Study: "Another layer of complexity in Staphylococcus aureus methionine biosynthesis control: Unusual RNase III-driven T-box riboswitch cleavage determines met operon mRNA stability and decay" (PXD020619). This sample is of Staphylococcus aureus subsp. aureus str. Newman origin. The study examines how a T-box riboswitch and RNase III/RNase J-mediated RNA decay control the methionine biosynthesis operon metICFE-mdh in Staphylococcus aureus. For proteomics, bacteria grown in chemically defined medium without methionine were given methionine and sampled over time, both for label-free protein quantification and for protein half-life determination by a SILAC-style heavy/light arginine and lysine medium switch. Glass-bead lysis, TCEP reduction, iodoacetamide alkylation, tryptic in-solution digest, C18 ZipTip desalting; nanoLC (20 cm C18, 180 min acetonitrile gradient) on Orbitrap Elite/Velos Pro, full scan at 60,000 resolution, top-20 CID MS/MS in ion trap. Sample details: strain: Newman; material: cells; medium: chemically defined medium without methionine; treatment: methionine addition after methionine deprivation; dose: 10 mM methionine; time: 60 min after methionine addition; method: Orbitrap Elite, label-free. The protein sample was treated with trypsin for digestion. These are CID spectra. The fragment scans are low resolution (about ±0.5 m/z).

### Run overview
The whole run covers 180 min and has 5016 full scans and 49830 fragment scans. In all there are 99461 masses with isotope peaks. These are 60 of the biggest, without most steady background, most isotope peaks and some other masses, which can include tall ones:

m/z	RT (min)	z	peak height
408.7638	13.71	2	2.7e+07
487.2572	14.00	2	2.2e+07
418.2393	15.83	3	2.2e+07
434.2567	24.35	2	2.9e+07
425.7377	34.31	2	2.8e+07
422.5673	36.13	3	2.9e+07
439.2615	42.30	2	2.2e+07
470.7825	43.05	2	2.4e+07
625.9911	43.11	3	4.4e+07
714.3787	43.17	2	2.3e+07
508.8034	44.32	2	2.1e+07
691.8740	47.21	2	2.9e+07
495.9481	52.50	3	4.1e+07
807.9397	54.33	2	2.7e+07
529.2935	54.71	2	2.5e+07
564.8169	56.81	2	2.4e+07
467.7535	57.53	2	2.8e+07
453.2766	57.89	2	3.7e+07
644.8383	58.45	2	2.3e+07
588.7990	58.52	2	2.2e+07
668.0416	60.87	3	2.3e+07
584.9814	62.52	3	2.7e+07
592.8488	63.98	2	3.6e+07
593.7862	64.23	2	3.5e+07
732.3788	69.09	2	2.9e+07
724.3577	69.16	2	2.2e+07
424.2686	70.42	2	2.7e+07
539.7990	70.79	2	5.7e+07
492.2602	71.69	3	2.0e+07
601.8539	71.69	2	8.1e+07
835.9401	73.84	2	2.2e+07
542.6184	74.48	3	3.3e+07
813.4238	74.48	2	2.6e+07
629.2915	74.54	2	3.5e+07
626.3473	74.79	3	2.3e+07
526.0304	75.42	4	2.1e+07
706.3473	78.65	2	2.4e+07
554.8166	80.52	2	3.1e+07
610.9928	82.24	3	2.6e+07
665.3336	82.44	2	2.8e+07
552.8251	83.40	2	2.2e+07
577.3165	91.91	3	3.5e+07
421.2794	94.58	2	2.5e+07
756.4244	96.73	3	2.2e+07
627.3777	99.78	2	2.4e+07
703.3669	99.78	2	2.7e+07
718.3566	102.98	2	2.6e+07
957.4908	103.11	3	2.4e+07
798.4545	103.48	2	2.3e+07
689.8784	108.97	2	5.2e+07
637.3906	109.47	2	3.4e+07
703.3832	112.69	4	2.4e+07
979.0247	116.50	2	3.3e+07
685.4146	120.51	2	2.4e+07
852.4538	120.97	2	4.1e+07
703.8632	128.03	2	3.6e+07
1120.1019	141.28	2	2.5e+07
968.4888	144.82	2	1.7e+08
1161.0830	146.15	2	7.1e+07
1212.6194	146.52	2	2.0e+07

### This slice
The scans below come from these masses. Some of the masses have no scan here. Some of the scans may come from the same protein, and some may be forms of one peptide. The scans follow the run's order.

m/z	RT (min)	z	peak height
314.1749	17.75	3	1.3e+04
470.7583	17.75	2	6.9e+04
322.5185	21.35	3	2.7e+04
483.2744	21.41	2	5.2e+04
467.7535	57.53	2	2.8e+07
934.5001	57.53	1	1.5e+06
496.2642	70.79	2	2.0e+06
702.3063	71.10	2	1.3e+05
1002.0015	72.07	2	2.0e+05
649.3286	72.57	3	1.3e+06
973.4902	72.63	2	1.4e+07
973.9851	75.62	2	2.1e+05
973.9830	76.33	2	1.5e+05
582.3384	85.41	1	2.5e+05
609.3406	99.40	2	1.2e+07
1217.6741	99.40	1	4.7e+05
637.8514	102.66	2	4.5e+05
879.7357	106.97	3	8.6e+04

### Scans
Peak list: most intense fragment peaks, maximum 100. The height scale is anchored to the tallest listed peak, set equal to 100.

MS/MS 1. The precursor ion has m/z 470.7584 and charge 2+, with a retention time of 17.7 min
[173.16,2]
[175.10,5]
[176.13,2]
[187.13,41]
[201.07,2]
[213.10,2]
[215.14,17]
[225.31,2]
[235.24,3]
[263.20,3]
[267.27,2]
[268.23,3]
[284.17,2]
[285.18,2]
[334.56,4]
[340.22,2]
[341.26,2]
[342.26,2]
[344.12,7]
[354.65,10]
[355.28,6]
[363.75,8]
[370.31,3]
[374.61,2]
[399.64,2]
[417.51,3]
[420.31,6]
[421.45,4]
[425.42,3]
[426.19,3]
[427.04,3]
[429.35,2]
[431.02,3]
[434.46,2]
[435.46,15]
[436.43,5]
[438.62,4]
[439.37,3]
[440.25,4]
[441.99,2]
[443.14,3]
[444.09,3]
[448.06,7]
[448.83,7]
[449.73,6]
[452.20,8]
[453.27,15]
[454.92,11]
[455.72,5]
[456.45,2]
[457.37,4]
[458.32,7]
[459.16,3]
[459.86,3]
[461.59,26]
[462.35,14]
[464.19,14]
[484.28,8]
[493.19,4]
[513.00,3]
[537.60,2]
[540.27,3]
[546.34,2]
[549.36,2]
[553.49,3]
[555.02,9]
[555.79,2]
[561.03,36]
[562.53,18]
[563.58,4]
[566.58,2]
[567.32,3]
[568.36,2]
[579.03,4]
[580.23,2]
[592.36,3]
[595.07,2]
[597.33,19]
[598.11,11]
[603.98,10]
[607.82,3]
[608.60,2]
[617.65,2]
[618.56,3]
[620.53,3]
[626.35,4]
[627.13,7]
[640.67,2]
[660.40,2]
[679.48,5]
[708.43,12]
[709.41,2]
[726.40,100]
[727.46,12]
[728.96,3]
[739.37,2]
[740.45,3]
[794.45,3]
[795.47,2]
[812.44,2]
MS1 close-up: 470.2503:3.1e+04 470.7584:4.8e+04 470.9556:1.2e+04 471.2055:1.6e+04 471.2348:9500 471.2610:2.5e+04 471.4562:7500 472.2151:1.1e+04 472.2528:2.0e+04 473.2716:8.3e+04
Peptide candidates:
#1 TIEIEAHK (0.99)
From: Riboflavin synthase (ribB, A0A0H3KH68)
Fragment assignments: 187.13 -> a2, 215.14 -> b2, 284.17 -> y2, 344.12 -> b3, 354.65 -> y6-H2O++, 355.28 -> y3, 363.75 -> y6++, 457.37 -> b4, 461.59 -> parent-H2O++, 484.28 -> y4, 597.33 -> y5, 708.43 -> y6-H2O, 726.40 -> y6, 727.46 -> y6 M+1, 794.45 -> b7, 795.47 -> b7 M+1

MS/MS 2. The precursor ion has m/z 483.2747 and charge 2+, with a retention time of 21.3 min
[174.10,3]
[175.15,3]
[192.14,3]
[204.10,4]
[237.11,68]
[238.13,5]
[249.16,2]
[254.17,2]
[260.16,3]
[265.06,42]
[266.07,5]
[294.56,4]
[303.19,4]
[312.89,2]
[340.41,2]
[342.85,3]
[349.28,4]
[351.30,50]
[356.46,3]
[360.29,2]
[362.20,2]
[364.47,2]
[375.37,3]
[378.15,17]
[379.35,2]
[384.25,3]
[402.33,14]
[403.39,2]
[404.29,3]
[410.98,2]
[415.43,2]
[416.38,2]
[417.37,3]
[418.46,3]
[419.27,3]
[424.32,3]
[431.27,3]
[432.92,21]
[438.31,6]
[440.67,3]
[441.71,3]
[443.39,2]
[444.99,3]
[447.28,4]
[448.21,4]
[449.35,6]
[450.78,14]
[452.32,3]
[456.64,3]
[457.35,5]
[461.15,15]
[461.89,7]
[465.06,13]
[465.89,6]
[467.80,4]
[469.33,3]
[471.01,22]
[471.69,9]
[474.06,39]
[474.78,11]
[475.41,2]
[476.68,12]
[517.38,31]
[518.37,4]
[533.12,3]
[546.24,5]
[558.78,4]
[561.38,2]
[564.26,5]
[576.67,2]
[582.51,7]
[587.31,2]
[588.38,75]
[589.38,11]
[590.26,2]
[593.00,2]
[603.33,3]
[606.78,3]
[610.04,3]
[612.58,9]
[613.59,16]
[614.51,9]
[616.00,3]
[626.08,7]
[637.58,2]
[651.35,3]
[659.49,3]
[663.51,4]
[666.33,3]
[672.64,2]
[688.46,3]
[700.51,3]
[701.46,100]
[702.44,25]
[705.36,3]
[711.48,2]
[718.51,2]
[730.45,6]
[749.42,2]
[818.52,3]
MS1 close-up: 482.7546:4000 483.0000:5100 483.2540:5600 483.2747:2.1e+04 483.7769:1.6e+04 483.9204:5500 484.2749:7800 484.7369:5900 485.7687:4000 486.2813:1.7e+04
Peptide candidates:
#1 TYLADVKR (0.99)
From: Riboflavin synthase (ribB, A0A0H3KH68)
Fragment assignments: 175.15 -> y1, 237.11 -> a2, 265.06 -> b2, 303.19 -> y2, 351.30 -> y6++, 360.29 -> b3-H2O, 378.15 -> b3, 384.25 -> y3-H2O, 402.33 -> y3, 403.39 -> y3 M+1, 431.27 -> b4-H2O, 432.92 -> y7++, 449.35 -> b4, 474.06 -> parent-H2O++, 517.38 -> y4, 518.37 -> y4 M+1, 546.24 -> b5-H2O, 564.26 -> b5, 588.38 -> y5, 589.38 -> y5 M+1, 701.46 -> y6, 702.44 -> y6 M+1

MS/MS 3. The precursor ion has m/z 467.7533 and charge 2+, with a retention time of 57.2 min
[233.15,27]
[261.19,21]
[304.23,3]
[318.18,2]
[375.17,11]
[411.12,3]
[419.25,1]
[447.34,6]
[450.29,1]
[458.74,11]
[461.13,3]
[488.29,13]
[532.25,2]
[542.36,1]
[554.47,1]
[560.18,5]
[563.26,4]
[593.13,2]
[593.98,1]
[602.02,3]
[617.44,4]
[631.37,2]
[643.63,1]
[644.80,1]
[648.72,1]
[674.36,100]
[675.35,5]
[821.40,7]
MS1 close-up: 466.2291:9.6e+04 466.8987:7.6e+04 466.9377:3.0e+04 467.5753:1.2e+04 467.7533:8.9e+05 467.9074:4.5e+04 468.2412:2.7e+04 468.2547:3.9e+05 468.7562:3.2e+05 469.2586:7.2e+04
Peptide candidates:
#1 LFGEIAER (0.99)
From: Large ribosomal subunit protein bL17 (rplQ, A6QJ65)
Fragment assignments: 233.15 -> a2, 261.19 -> b2, 304.23 -> y2, 318.18 -> b3, 375.17 -> y3, 447.34 -> b4, 458.74 -> parent-H2O++, 488.29 -> y4, 542.36 -> b5-H2O, 560.18 -> b5, 617.44 -> y5, 631.37 -> b6, 674.36 -> y6, 675.35 -> y6 M+1, 821.40 -> y7

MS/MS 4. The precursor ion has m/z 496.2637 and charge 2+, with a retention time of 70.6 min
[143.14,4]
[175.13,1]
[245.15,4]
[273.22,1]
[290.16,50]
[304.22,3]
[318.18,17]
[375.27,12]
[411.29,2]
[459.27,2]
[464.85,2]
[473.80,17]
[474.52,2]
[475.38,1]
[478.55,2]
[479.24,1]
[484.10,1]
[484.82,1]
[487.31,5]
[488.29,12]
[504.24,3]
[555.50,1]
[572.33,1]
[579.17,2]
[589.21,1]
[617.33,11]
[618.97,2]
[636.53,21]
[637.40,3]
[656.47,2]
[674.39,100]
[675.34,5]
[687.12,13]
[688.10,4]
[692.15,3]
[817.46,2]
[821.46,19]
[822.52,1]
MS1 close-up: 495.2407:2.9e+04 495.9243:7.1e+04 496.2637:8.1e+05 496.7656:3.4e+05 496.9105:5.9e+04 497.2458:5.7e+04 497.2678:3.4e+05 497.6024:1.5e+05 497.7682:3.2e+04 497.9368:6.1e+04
Relative to scan 3, the neutral mass is about 57.02 Da heavier. Shared peaks include scan 3's y2, y4, y6 and y7. Moved by the same mass: that scan's b2 to 318.18, b4 to 504.24.
Peptide candidates:
#1 (+57.02)-LFGEIAER (0.80)
#2 anything else (0.20)
From: Large ribosomal subunit protein bL17 (rplQ, A6QJ65), if the peptide is right
Fragment assignments: 143.14 -> a1, 175.13 -> y1, 290.16 -> a2, 304.22 -> y2, 318.18 -> b2, 375.27 -> b3 or y3, 411.29 -> y7++, 488.29 -> y4, 504.24 -> b4, 617.33 -> y5 or b5, 674.39 -> y6, 675.34 -> y6 M+1, 817.46 -> b7, 821.46 -> y7, 822.52 -> y7 M+1

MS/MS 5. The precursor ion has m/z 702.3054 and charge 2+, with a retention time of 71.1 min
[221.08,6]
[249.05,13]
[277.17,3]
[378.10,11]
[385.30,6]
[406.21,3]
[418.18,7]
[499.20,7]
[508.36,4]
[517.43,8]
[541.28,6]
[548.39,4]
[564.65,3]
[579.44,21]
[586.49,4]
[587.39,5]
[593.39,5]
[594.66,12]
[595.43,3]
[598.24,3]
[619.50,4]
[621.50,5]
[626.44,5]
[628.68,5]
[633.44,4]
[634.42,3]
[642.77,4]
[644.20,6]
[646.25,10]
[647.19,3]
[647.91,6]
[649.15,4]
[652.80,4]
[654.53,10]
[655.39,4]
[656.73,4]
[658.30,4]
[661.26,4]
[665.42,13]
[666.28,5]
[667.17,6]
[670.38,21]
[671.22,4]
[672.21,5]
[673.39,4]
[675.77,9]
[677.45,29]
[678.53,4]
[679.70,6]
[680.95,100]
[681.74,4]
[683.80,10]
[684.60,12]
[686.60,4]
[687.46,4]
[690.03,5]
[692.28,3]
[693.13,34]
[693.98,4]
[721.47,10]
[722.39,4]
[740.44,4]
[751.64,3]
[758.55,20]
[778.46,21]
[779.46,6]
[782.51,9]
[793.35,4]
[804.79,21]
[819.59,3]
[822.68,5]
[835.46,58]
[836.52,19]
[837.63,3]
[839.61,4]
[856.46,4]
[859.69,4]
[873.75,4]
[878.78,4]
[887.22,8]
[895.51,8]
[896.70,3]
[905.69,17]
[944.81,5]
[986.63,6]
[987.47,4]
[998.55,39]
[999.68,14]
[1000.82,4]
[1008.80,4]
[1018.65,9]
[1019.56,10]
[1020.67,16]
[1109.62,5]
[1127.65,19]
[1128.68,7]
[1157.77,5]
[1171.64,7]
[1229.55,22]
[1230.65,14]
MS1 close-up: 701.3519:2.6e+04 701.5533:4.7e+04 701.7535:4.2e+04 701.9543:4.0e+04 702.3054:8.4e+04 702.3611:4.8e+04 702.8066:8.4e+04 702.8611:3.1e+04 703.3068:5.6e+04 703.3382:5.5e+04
Peptide candidates: none found

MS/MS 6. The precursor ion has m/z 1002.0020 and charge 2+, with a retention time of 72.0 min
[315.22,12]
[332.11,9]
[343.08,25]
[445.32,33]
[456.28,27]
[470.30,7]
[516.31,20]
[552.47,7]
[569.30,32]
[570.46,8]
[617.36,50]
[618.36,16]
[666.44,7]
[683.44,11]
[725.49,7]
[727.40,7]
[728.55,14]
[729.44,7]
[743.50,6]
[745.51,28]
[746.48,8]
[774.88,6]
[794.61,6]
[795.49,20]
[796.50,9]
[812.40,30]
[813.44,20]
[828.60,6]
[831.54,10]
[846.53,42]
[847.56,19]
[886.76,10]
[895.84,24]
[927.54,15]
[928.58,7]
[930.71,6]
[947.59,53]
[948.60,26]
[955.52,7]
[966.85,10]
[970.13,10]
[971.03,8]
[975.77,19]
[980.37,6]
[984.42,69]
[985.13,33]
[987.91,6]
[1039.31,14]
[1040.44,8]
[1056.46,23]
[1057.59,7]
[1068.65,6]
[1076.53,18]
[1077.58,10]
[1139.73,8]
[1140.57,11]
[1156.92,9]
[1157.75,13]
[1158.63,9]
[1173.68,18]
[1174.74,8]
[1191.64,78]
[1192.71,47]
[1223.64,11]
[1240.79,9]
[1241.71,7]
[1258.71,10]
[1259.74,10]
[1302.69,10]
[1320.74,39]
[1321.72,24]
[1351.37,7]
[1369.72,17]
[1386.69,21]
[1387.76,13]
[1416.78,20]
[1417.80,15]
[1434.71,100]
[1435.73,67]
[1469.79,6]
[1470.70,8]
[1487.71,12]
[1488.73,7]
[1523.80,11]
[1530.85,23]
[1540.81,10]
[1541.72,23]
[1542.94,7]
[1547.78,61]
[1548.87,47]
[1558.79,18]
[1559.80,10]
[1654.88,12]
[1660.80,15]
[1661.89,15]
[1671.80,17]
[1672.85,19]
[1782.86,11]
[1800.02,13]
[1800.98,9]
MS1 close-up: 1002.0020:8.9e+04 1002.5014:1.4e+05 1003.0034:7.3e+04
Peptide candidates: no confident match

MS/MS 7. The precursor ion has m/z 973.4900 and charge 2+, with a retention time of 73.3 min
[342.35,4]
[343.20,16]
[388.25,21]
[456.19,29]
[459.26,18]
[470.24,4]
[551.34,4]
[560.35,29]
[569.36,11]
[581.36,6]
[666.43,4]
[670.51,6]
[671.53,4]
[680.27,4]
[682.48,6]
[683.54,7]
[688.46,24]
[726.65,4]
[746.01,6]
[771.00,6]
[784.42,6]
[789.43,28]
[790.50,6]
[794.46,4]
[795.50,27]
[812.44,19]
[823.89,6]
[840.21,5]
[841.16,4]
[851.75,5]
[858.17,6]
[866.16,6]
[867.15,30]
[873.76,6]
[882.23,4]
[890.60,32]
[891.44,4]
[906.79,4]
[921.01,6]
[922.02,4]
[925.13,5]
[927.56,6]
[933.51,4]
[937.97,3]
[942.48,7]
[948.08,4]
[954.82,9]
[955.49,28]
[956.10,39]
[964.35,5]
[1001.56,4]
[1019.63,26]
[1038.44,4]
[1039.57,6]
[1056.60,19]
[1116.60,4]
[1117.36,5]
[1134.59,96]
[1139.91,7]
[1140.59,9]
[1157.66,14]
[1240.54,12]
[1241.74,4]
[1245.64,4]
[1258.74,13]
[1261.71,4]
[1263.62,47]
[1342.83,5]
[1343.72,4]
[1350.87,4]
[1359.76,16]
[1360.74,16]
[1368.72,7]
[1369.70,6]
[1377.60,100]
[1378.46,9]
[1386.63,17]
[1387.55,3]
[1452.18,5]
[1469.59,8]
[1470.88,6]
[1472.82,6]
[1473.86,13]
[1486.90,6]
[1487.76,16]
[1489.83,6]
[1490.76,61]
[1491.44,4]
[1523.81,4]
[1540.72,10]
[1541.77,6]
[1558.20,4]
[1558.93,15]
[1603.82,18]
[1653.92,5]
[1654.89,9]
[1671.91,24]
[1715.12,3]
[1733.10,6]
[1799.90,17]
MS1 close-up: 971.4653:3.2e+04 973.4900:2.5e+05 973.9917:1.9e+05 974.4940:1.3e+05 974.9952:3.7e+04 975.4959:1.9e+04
Peptide candidates:
#1 NVEILNEDETTQTALQK (0.99)
From: Large ribosomal subunit protein bL17 (rplQ, A6QJ65)
Fragment assignments: 343.20 -> b3, 388.25 -> y3, 456.19 -> b4, 459.26 -> y4, 551.34 -> b5-H2O, 560.35 -> y5, 569.36 -> b5, 666.43 -> b6-NH3, 683.54 -> b6, 688.46 -> y6, 746.01 -> y13++, 784.42 -> a7, 789.43 -> y7, 790.50 -> y7 M+1, 794.46 -> b7-H2O, 795.50 -> b7-NH3, 812.44 -> b7, 867.15 -> y15++, 890.60 -> y8, 891.44 -> y8 M+1, 927.56 -> b8, 1001.56 -> y9-H2O, 1019.63 -> y9, 1038.44 -> b9-H2O, 1039.57 -> b9-NH3, 1056.60 -> b9, 1116.60 -> y10-H2O, 1134.59 -> y10, 1140.59 -> b10-NH3, 1157.66 -> b10, 1240.54 -> b11-H2O, 1241.74 -> b11-H2O M+1, 1245.64 -> y11-H2O, 1258.74 -> b11, 1263.62 -> y11, 1360.74 -> y12-NH3, 1368.72 -> b12-H2O, 1377.60 -> y12, 1378.46 -> y12 M+1, 1386.63 -> b12, 1387.55 -> b12 M+1, 1472.82 -> y13-H2O, 1487.76 -> b13, 1490.76 -> y13, 1540.72 -> b14-H2O, 1603.82 -> y14, 1653.92 -> b15-H2O, 1654.89 -> b15-NH3, 1671.91 -> b15, 1799.90 -> b16

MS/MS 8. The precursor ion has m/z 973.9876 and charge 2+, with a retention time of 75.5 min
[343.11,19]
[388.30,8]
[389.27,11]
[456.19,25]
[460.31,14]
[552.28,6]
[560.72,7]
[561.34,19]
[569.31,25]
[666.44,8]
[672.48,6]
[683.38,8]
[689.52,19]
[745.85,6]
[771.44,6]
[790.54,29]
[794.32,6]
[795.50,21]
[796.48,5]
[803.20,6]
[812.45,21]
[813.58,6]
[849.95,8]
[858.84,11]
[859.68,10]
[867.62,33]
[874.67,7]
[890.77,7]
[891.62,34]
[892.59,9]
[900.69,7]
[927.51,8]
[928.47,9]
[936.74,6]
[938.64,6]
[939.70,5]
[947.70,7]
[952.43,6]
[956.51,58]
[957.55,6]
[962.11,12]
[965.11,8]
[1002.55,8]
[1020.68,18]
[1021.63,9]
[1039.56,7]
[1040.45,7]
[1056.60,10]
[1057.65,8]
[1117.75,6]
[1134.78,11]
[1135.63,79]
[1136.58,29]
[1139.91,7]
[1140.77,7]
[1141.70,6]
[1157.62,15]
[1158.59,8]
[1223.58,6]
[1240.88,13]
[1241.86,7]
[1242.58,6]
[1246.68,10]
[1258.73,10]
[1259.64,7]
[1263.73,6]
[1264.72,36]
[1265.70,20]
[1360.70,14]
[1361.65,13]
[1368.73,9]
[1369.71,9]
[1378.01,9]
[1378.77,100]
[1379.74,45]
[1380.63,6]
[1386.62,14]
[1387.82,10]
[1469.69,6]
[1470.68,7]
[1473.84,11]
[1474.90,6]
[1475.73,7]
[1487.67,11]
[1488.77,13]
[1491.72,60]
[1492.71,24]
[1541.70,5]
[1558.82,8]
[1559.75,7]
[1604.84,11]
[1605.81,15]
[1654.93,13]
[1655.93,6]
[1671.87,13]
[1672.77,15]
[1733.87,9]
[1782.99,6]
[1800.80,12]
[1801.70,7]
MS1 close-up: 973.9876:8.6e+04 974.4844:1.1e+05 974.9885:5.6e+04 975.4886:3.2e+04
Relative to scan 7, this peptide measures about 1.00 Da heavier. The peaks in common include that scan's b8, b9, b10, b11, b12, b13, b15 and y15++.
Peptide candidates:
#1 NVEILNEDETTQTALQ(+0.98)K (0.80)
#2 anything else (0.20)
From: Large ribosomal subunit protein bL17 (rplQ, A6QJ65), if the peptide is right
Fragment assignments: 343.11 -> b3, 389.27 -> y3, 456.19 -> b4, 460.31 -> y4, 552.28 -> b5-NH3, 561.34 -> y5, 569.31 -> b5, 666.44 -> b6-NH3, 672.48 -> y6-NH3, 683.38 -> b6, 689.52 -> y6, 790.54 -> y7, 795.50 -> b7-NH3, 796.48 -> b7-NH3 M+1, 803.20 -> y14++, 812.45 -> b7, 813.58 -> b7 M+1, 867.62 -> y15++, 874.67 -> y8-NH3, 891.62 -> y8, 892.59 -> y8 M+1, 927.51 -> b8, 965.11 -> parent-H2O++, 1002.55 -> y9-H2O, 1020.68 -> y9, 1021.63 -> y9 M+1, 1039.56 -> b9-NH3, 1056.60 -> b9, 1057.65 -> b9 M+1, 1117.75 -> y10-H2O, 1135.63 -> y10, 1136.58 -> y10 M+1, 1157.62 -> b10, 1158.59 -> b10 M+1, 1246.68 -> y11-H2O, 1258.73 -> b11, 1259.64 -> b11 M+1, 1264.72 -> y11, 1265.70 -> y11 M+1, 1360.70 -> y12-H2O, 1361.65 -> y12-H2O M+1, 1368.73 -> b12-H2O, 1369.71 -> b12-NH3, 1378.77 -> y12, 1379.74 -> y12 M+1, 1386.62 -> b12, 1469.69 -> b13-H2O, 1470.68 -> b13-NH3, 1473.84 -> y13-H2O, 1487.67 -> b13, 1491.72 -> y13, 1492.71 -> y13 M+1, 1541.70 -> b14-NH3, 1558.82 -> b14, 1559.75 -> b14 M+1, 1604.84 -> y14, 1654.93 -> b15-NH3, 1655.93 -> b15-NH3 M+1, 1671.87 -> b15, 1672.77 -> b15 M+1, 1733.87 -> y15, 1782.99 -> b16-H2O, 1800.80 -> b16, 1801.70 -> b16 M+1

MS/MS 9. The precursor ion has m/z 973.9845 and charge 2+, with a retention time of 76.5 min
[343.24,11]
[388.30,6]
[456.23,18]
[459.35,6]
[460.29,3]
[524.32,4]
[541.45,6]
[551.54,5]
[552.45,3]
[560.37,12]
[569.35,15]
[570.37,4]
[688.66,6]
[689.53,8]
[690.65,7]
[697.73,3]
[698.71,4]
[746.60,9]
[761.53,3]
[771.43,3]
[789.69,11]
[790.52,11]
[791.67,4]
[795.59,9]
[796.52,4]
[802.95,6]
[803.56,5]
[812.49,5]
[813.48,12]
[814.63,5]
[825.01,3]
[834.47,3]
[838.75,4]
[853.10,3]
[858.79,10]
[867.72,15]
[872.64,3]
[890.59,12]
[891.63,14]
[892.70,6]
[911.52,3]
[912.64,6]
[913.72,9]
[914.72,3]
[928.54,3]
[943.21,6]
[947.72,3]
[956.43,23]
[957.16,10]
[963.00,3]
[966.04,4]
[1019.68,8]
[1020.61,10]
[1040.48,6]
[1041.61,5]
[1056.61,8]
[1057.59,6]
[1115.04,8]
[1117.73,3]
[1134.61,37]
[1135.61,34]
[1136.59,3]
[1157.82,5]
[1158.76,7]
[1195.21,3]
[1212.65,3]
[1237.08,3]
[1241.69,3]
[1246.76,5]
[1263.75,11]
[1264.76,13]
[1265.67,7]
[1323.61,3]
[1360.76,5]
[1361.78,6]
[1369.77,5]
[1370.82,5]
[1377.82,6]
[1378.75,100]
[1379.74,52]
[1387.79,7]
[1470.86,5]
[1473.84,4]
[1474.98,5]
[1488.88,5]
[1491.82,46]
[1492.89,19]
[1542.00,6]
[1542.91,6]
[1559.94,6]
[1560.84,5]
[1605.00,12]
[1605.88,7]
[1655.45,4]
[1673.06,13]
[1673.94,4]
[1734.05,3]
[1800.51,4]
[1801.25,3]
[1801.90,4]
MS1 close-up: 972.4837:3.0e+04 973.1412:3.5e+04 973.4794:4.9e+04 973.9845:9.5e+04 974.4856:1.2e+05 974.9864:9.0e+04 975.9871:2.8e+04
Relative to scan 7, this peptide measures about 0.99 Da heavier. The peaks in common include that scan's y4, y5, y6, y7, y8, y9, y10 and y11.
Peptide candidates:
#1 NVEILN(+0.98)EDETTQTALQK (0.80)
#2 anything else (0.20)
From: Large ribosomal subunit protein bL17 (rplQ, A6QJ65), if the peptide is right
Fragment assignments: 343.24 -> b3, 388.30 -> y3, 456.23 -> b4, 459.35 -> y4, 541.45 -> a5, 551.54 -> b5-H2O, 560.37 -> y5, 569.35 -> b5, 570.37 -> b5 M+1, 688.66 -> y6, 746.60 -> y13++, 771.43 -> y7-H2O, 789.69 -> y7, 795.59 -> b7-H2O, 813.48 -> b7, 814.63 -> b7 M+1, 858.79 -> y15-H2O++, 867.72 -> y15++, 872.64 -> y8-H2O, 890.59 -> y8, 911.52 -> b8-NH3, 928.54 -> b8, 1019.68 -> y9, 1040.48 -> b9-NH3, 1041.61 -> b9-NH3 M+1, 1117.73 -> y10-NH3, 1134.61 -> y10, 1158.76 -> b10, 1241.69 -> b11-H2O, 1246.76 -> y11-NH3, 1263.75 -> y11, 1360.76 -> y12-H2O, 1361.78 -> y12-NH3, 1369.77 -> b12-H2O, 1378.75 -> y12, 1379.74 -> y12 M+1, 1387.79 -> b12, 1470.86 -> b13-H2O, 1473.84 -> y13-H2O, 1488.88 -> b13, 1491.82 -> y13, 1492.89 -> y13 M+1, 1559.94 -> b14, 1560.84 -> b14 M+1, 1605.00 -> y14, 1605.88 -> y14 M+1, 1673.06 -> b15, 1673.94 -> b15 M+1, 1734.05 -> y15

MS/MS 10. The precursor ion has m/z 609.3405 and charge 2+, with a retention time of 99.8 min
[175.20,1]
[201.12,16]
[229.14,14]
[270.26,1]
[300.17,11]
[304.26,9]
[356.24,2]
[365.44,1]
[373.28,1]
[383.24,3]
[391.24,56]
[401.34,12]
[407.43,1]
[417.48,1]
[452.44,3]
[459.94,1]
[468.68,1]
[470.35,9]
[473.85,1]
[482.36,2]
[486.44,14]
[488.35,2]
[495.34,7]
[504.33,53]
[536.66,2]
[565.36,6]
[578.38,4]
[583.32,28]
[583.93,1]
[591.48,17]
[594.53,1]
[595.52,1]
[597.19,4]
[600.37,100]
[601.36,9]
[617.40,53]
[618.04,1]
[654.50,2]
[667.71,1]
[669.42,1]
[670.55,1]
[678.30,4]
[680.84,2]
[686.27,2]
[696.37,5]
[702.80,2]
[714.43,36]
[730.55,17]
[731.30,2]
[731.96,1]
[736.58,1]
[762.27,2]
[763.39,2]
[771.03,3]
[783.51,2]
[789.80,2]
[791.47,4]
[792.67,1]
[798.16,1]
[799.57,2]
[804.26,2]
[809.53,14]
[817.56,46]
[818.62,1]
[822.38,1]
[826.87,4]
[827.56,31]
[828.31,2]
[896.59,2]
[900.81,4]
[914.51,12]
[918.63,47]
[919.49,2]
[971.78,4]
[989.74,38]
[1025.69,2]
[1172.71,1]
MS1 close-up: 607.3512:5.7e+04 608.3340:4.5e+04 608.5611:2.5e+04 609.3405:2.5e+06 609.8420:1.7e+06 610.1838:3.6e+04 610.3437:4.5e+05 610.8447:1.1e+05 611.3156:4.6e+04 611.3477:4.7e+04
Peptide candidates:
#1 DLATSLIISER (0.99)
From: Large ribosomal subunit protein bL17 (rplQ, A6QJ65)
Fragment assignments: 201.12 -> a2, 229.14 -> b2, 300.17 -> b3, 304.26 -> y2, 383.24 -> b4-H2O, 391.24 -> y3, 401.34 -> b4, 470.35 -> b5-H2O, 486.44 -> y9-H2O++ or y4-H2O, 488.35 -> b5, 495.34 -> y9++, 504.33 -> y4, 583.32 -> b6-H2O, 600.37 -> parent-H2O++, 617.40 -> y5, 696.37 -> b7-H2O, 714.43 -> b7, 730.55 -> y6, 809.53 -> b8-H2O, 817.56 -> y7, 818.62 -> y7 M+1, 827.56 -> b8, 896.59 -> b9-H2O, 914.51 -> b9, 918.63 -> y8, 919.49 -> y8 M+1, 989.74 -> y9, 1025.69 -> b10-H2O

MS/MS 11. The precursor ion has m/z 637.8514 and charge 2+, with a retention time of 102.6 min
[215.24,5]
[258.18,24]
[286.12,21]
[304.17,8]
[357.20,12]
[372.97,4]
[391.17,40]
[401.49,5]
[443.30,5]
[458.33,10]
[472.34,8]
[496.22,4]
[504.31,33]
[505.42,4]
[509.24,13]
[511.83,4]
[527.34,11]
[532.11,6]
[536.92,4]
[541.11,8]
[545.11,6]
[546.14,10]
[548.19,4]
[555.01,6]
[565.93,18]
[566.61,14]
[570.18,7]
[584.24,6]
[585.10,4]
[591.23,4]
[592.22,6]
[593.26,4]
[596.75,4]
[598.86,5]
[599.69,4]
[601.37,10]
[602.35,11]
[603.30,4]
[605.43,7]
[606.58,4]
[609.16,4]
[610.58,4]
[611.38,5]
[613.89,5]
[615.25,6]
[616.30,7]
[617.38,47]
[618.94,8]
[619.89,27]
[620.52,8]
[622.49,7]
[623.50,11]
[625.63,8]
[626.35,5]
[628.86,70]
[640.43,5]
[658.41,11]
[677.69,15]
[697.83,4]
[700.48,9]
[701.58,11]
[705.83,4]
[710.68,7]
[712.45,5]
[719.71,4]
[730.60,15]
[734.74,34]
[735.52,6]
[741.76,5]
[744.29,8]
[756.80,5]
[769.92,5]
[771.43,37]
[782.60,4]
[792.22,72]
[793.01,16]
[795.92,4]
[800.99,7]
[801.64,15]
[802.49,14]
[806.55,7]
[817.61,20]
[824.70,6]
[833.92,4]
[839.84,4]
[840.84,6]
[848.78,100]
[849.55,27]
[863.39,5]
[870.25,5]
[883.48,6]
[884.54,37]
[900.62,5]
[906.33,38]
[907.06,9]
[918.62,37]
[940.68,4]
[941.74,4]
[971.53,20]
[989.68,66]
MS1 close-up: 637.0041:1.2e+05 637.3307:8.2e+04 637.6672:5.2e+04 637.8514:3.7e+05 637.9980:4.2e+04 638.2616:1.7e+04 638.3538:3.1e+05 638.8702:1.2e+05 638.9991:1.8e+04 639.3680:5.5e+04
Against scan 10, this peptide measures about 57.02 Da heavier. Shared peaks include that scan's y2, y3, y4, y5, y6, y7, y8 and y9. Moved by the same mass: that scan's b2 to 286.12, b3 to 357.20, b4 to 458.33, b7 to 771.43, b8 to 884.54.
Peptide candidates:
#1 (+57.02)-DLATSLIISER (0.70)
#2 anything else (0.30)
From: Large ribosomal subunit protein bL17 (rplQ, A6QJ65), if the peptide is right
Fragment assignments: 258.18 -> a2, 286.12 -> b2, 304.17 -> y2, 357.20 -> b3, 391.17 -> y3, 458.33 -> b4, 504.31 -> y4, 505.42 -> y4 M+1, 527.34 -> b5-H2O, 617.38 -> y5, 628.86 -> parent-H2O++, 640.43 -> b6-H2O, 658.41 -> b6, 712.45 -> y6-H2O, 730.60 -> y6, 771.43 -> b7, 817.61 -> y7, 884.54 -> b8, 900.62 -> y8-H2O, 918.62 -> y8, 971.53 -> b9, 989.68 -> y9

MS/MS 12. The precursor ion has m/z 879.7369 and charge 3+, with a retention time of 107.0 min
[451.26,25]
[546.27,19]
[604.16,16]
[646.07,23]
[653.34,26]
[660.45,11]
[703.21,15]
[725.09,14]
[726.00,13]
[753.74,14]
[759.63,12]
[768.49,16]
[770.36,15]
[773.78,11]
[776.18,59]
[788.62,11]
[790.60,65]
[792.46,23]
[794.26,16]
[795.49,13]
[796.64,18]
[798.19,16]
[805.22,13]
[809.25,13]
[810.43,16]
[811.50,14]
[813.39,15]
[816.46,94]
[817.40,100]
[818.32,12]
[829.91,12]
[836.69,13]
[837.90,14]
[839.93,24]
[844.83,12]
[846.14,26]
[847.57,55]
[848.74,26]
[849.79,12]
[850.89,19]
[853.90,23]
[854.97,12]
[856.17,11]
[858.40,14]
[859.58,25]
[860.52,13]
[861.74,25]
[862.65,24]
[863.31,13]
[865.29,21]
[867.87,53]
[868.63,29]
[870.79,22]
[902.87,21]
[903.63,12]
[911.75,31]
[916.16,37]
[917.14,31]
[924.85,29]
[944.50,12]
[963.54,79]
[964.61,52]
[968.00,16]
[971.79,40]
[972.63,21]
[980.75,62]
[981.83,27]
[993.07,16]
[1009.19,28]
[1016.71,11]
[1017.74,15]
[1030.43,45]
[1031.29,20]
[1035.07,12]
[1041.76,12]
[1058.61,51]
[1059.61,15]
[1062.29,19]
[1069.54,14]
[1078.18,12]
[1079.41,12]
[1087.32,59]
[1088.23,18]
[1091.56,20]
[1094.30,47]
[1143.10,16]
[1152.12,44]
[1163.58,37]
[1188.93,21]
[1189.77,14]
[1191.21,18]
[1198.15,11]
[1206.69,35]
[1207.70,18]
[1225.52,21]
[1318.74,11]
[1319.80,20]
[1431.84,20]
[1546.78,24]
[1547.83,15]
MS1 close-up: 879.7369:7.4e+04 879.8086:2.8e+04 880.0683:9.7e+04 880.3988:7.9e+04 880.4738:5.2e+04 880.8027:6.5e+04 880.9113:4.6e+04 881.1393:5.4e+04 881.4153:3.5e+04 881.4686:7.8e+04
Peptide candidates:
#1 TSFENVEHNPYLDKFYSDFER (0.99)
From: Uncharacterized protein (NWMN_0518, A0A0H3K765)
Fragment assignments: 451.26 -> y3, 653.34 -> y5, 660.45 -> y10++ or b6-H2O, 790.60 -> y12++, 816.46 -> y6, 817.40 -> y19+++, 837.90 -> b14++, 847.57 -> y13++, 911.75 -> b15++, 916.16 -> y14++, 944.50 -> b8, 963.54 -> y7, 964.61 -> y7 M+1, 980.75 -> y15++, 993.07 -> b16++, 1030.43 -> y16++, 1058.61 -> b9, 1059.61 -> b9 M+1, 1087.32 -> y17++, 1091.56 -> y8, 1094.30 -> b18++, 1206.69 -> y9, 1207.70 -> y9 M+1, 1318.74 -> b11, 1319.80 -> y10, 1431.84 -> b12, 1546.78 -> b13, 1547.83 -> b13 M+1

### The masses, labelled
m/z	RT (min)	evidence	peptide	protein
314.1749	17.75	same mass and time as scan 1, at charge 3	TIEIEAHK	ribB
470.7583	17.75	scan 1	TIEIEAHK	ribB
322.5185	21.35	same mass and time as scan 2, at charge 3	TYLADVKR	ribB
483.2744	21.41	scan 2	TYLADVKR	ribB
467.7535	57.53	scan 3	LFGEIAER	rplQ
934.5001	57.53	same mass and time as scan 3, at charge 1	LFGEIAER	rplQ
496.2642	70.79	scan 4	(+57.02)-LFGEIAER (uncertain)	rplQ, if the peptide is right
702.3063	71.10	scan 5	unknown	-
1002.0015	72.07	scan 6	unknown	-
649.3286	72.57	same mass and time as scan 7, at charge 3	NVEILNEDETTQTALQK	rplQ
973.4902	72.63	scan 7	NVEILNEDETTQTALQK	rplQ
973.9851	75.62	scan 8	NVEILNEDETTQTALQ(+0.98)K (uncertain)	rplQ, if the peptide is right
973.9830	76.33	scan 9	NVEILN(+0.98)EDETTQTALQK (uncertain)	rplQ, if the peptide is right
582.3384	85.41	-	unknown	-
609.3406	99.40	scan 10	DLATSLIISER	rplQ
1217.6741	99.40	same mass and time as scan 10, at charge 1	DLATSLIISER	rplQ
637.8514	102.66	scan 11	(+57.02)-DLATSLIISER (uncertain)	rplQ, if the peptide is right
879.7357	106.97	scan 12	TSFENVEHNPYLDKFYSDFER	Uncharacterized protein (A0A0H3K765)

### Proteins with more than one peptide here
- Scans 1 and 2: 2 peptides of Riboflavin synthase (ribB, A0A0H3KH68). These scans cover residues 23-30 and 70-77 of its 210 residues.
- Scans 3, 7 and 10: 3 peptides of Large ribosomal subunit protein bL17 (rplQ, A6QJ65). These scans cover residues 19-29 and 68-92 of its 122 residues. Scans 4, 8, 9 and 11 may belong here too.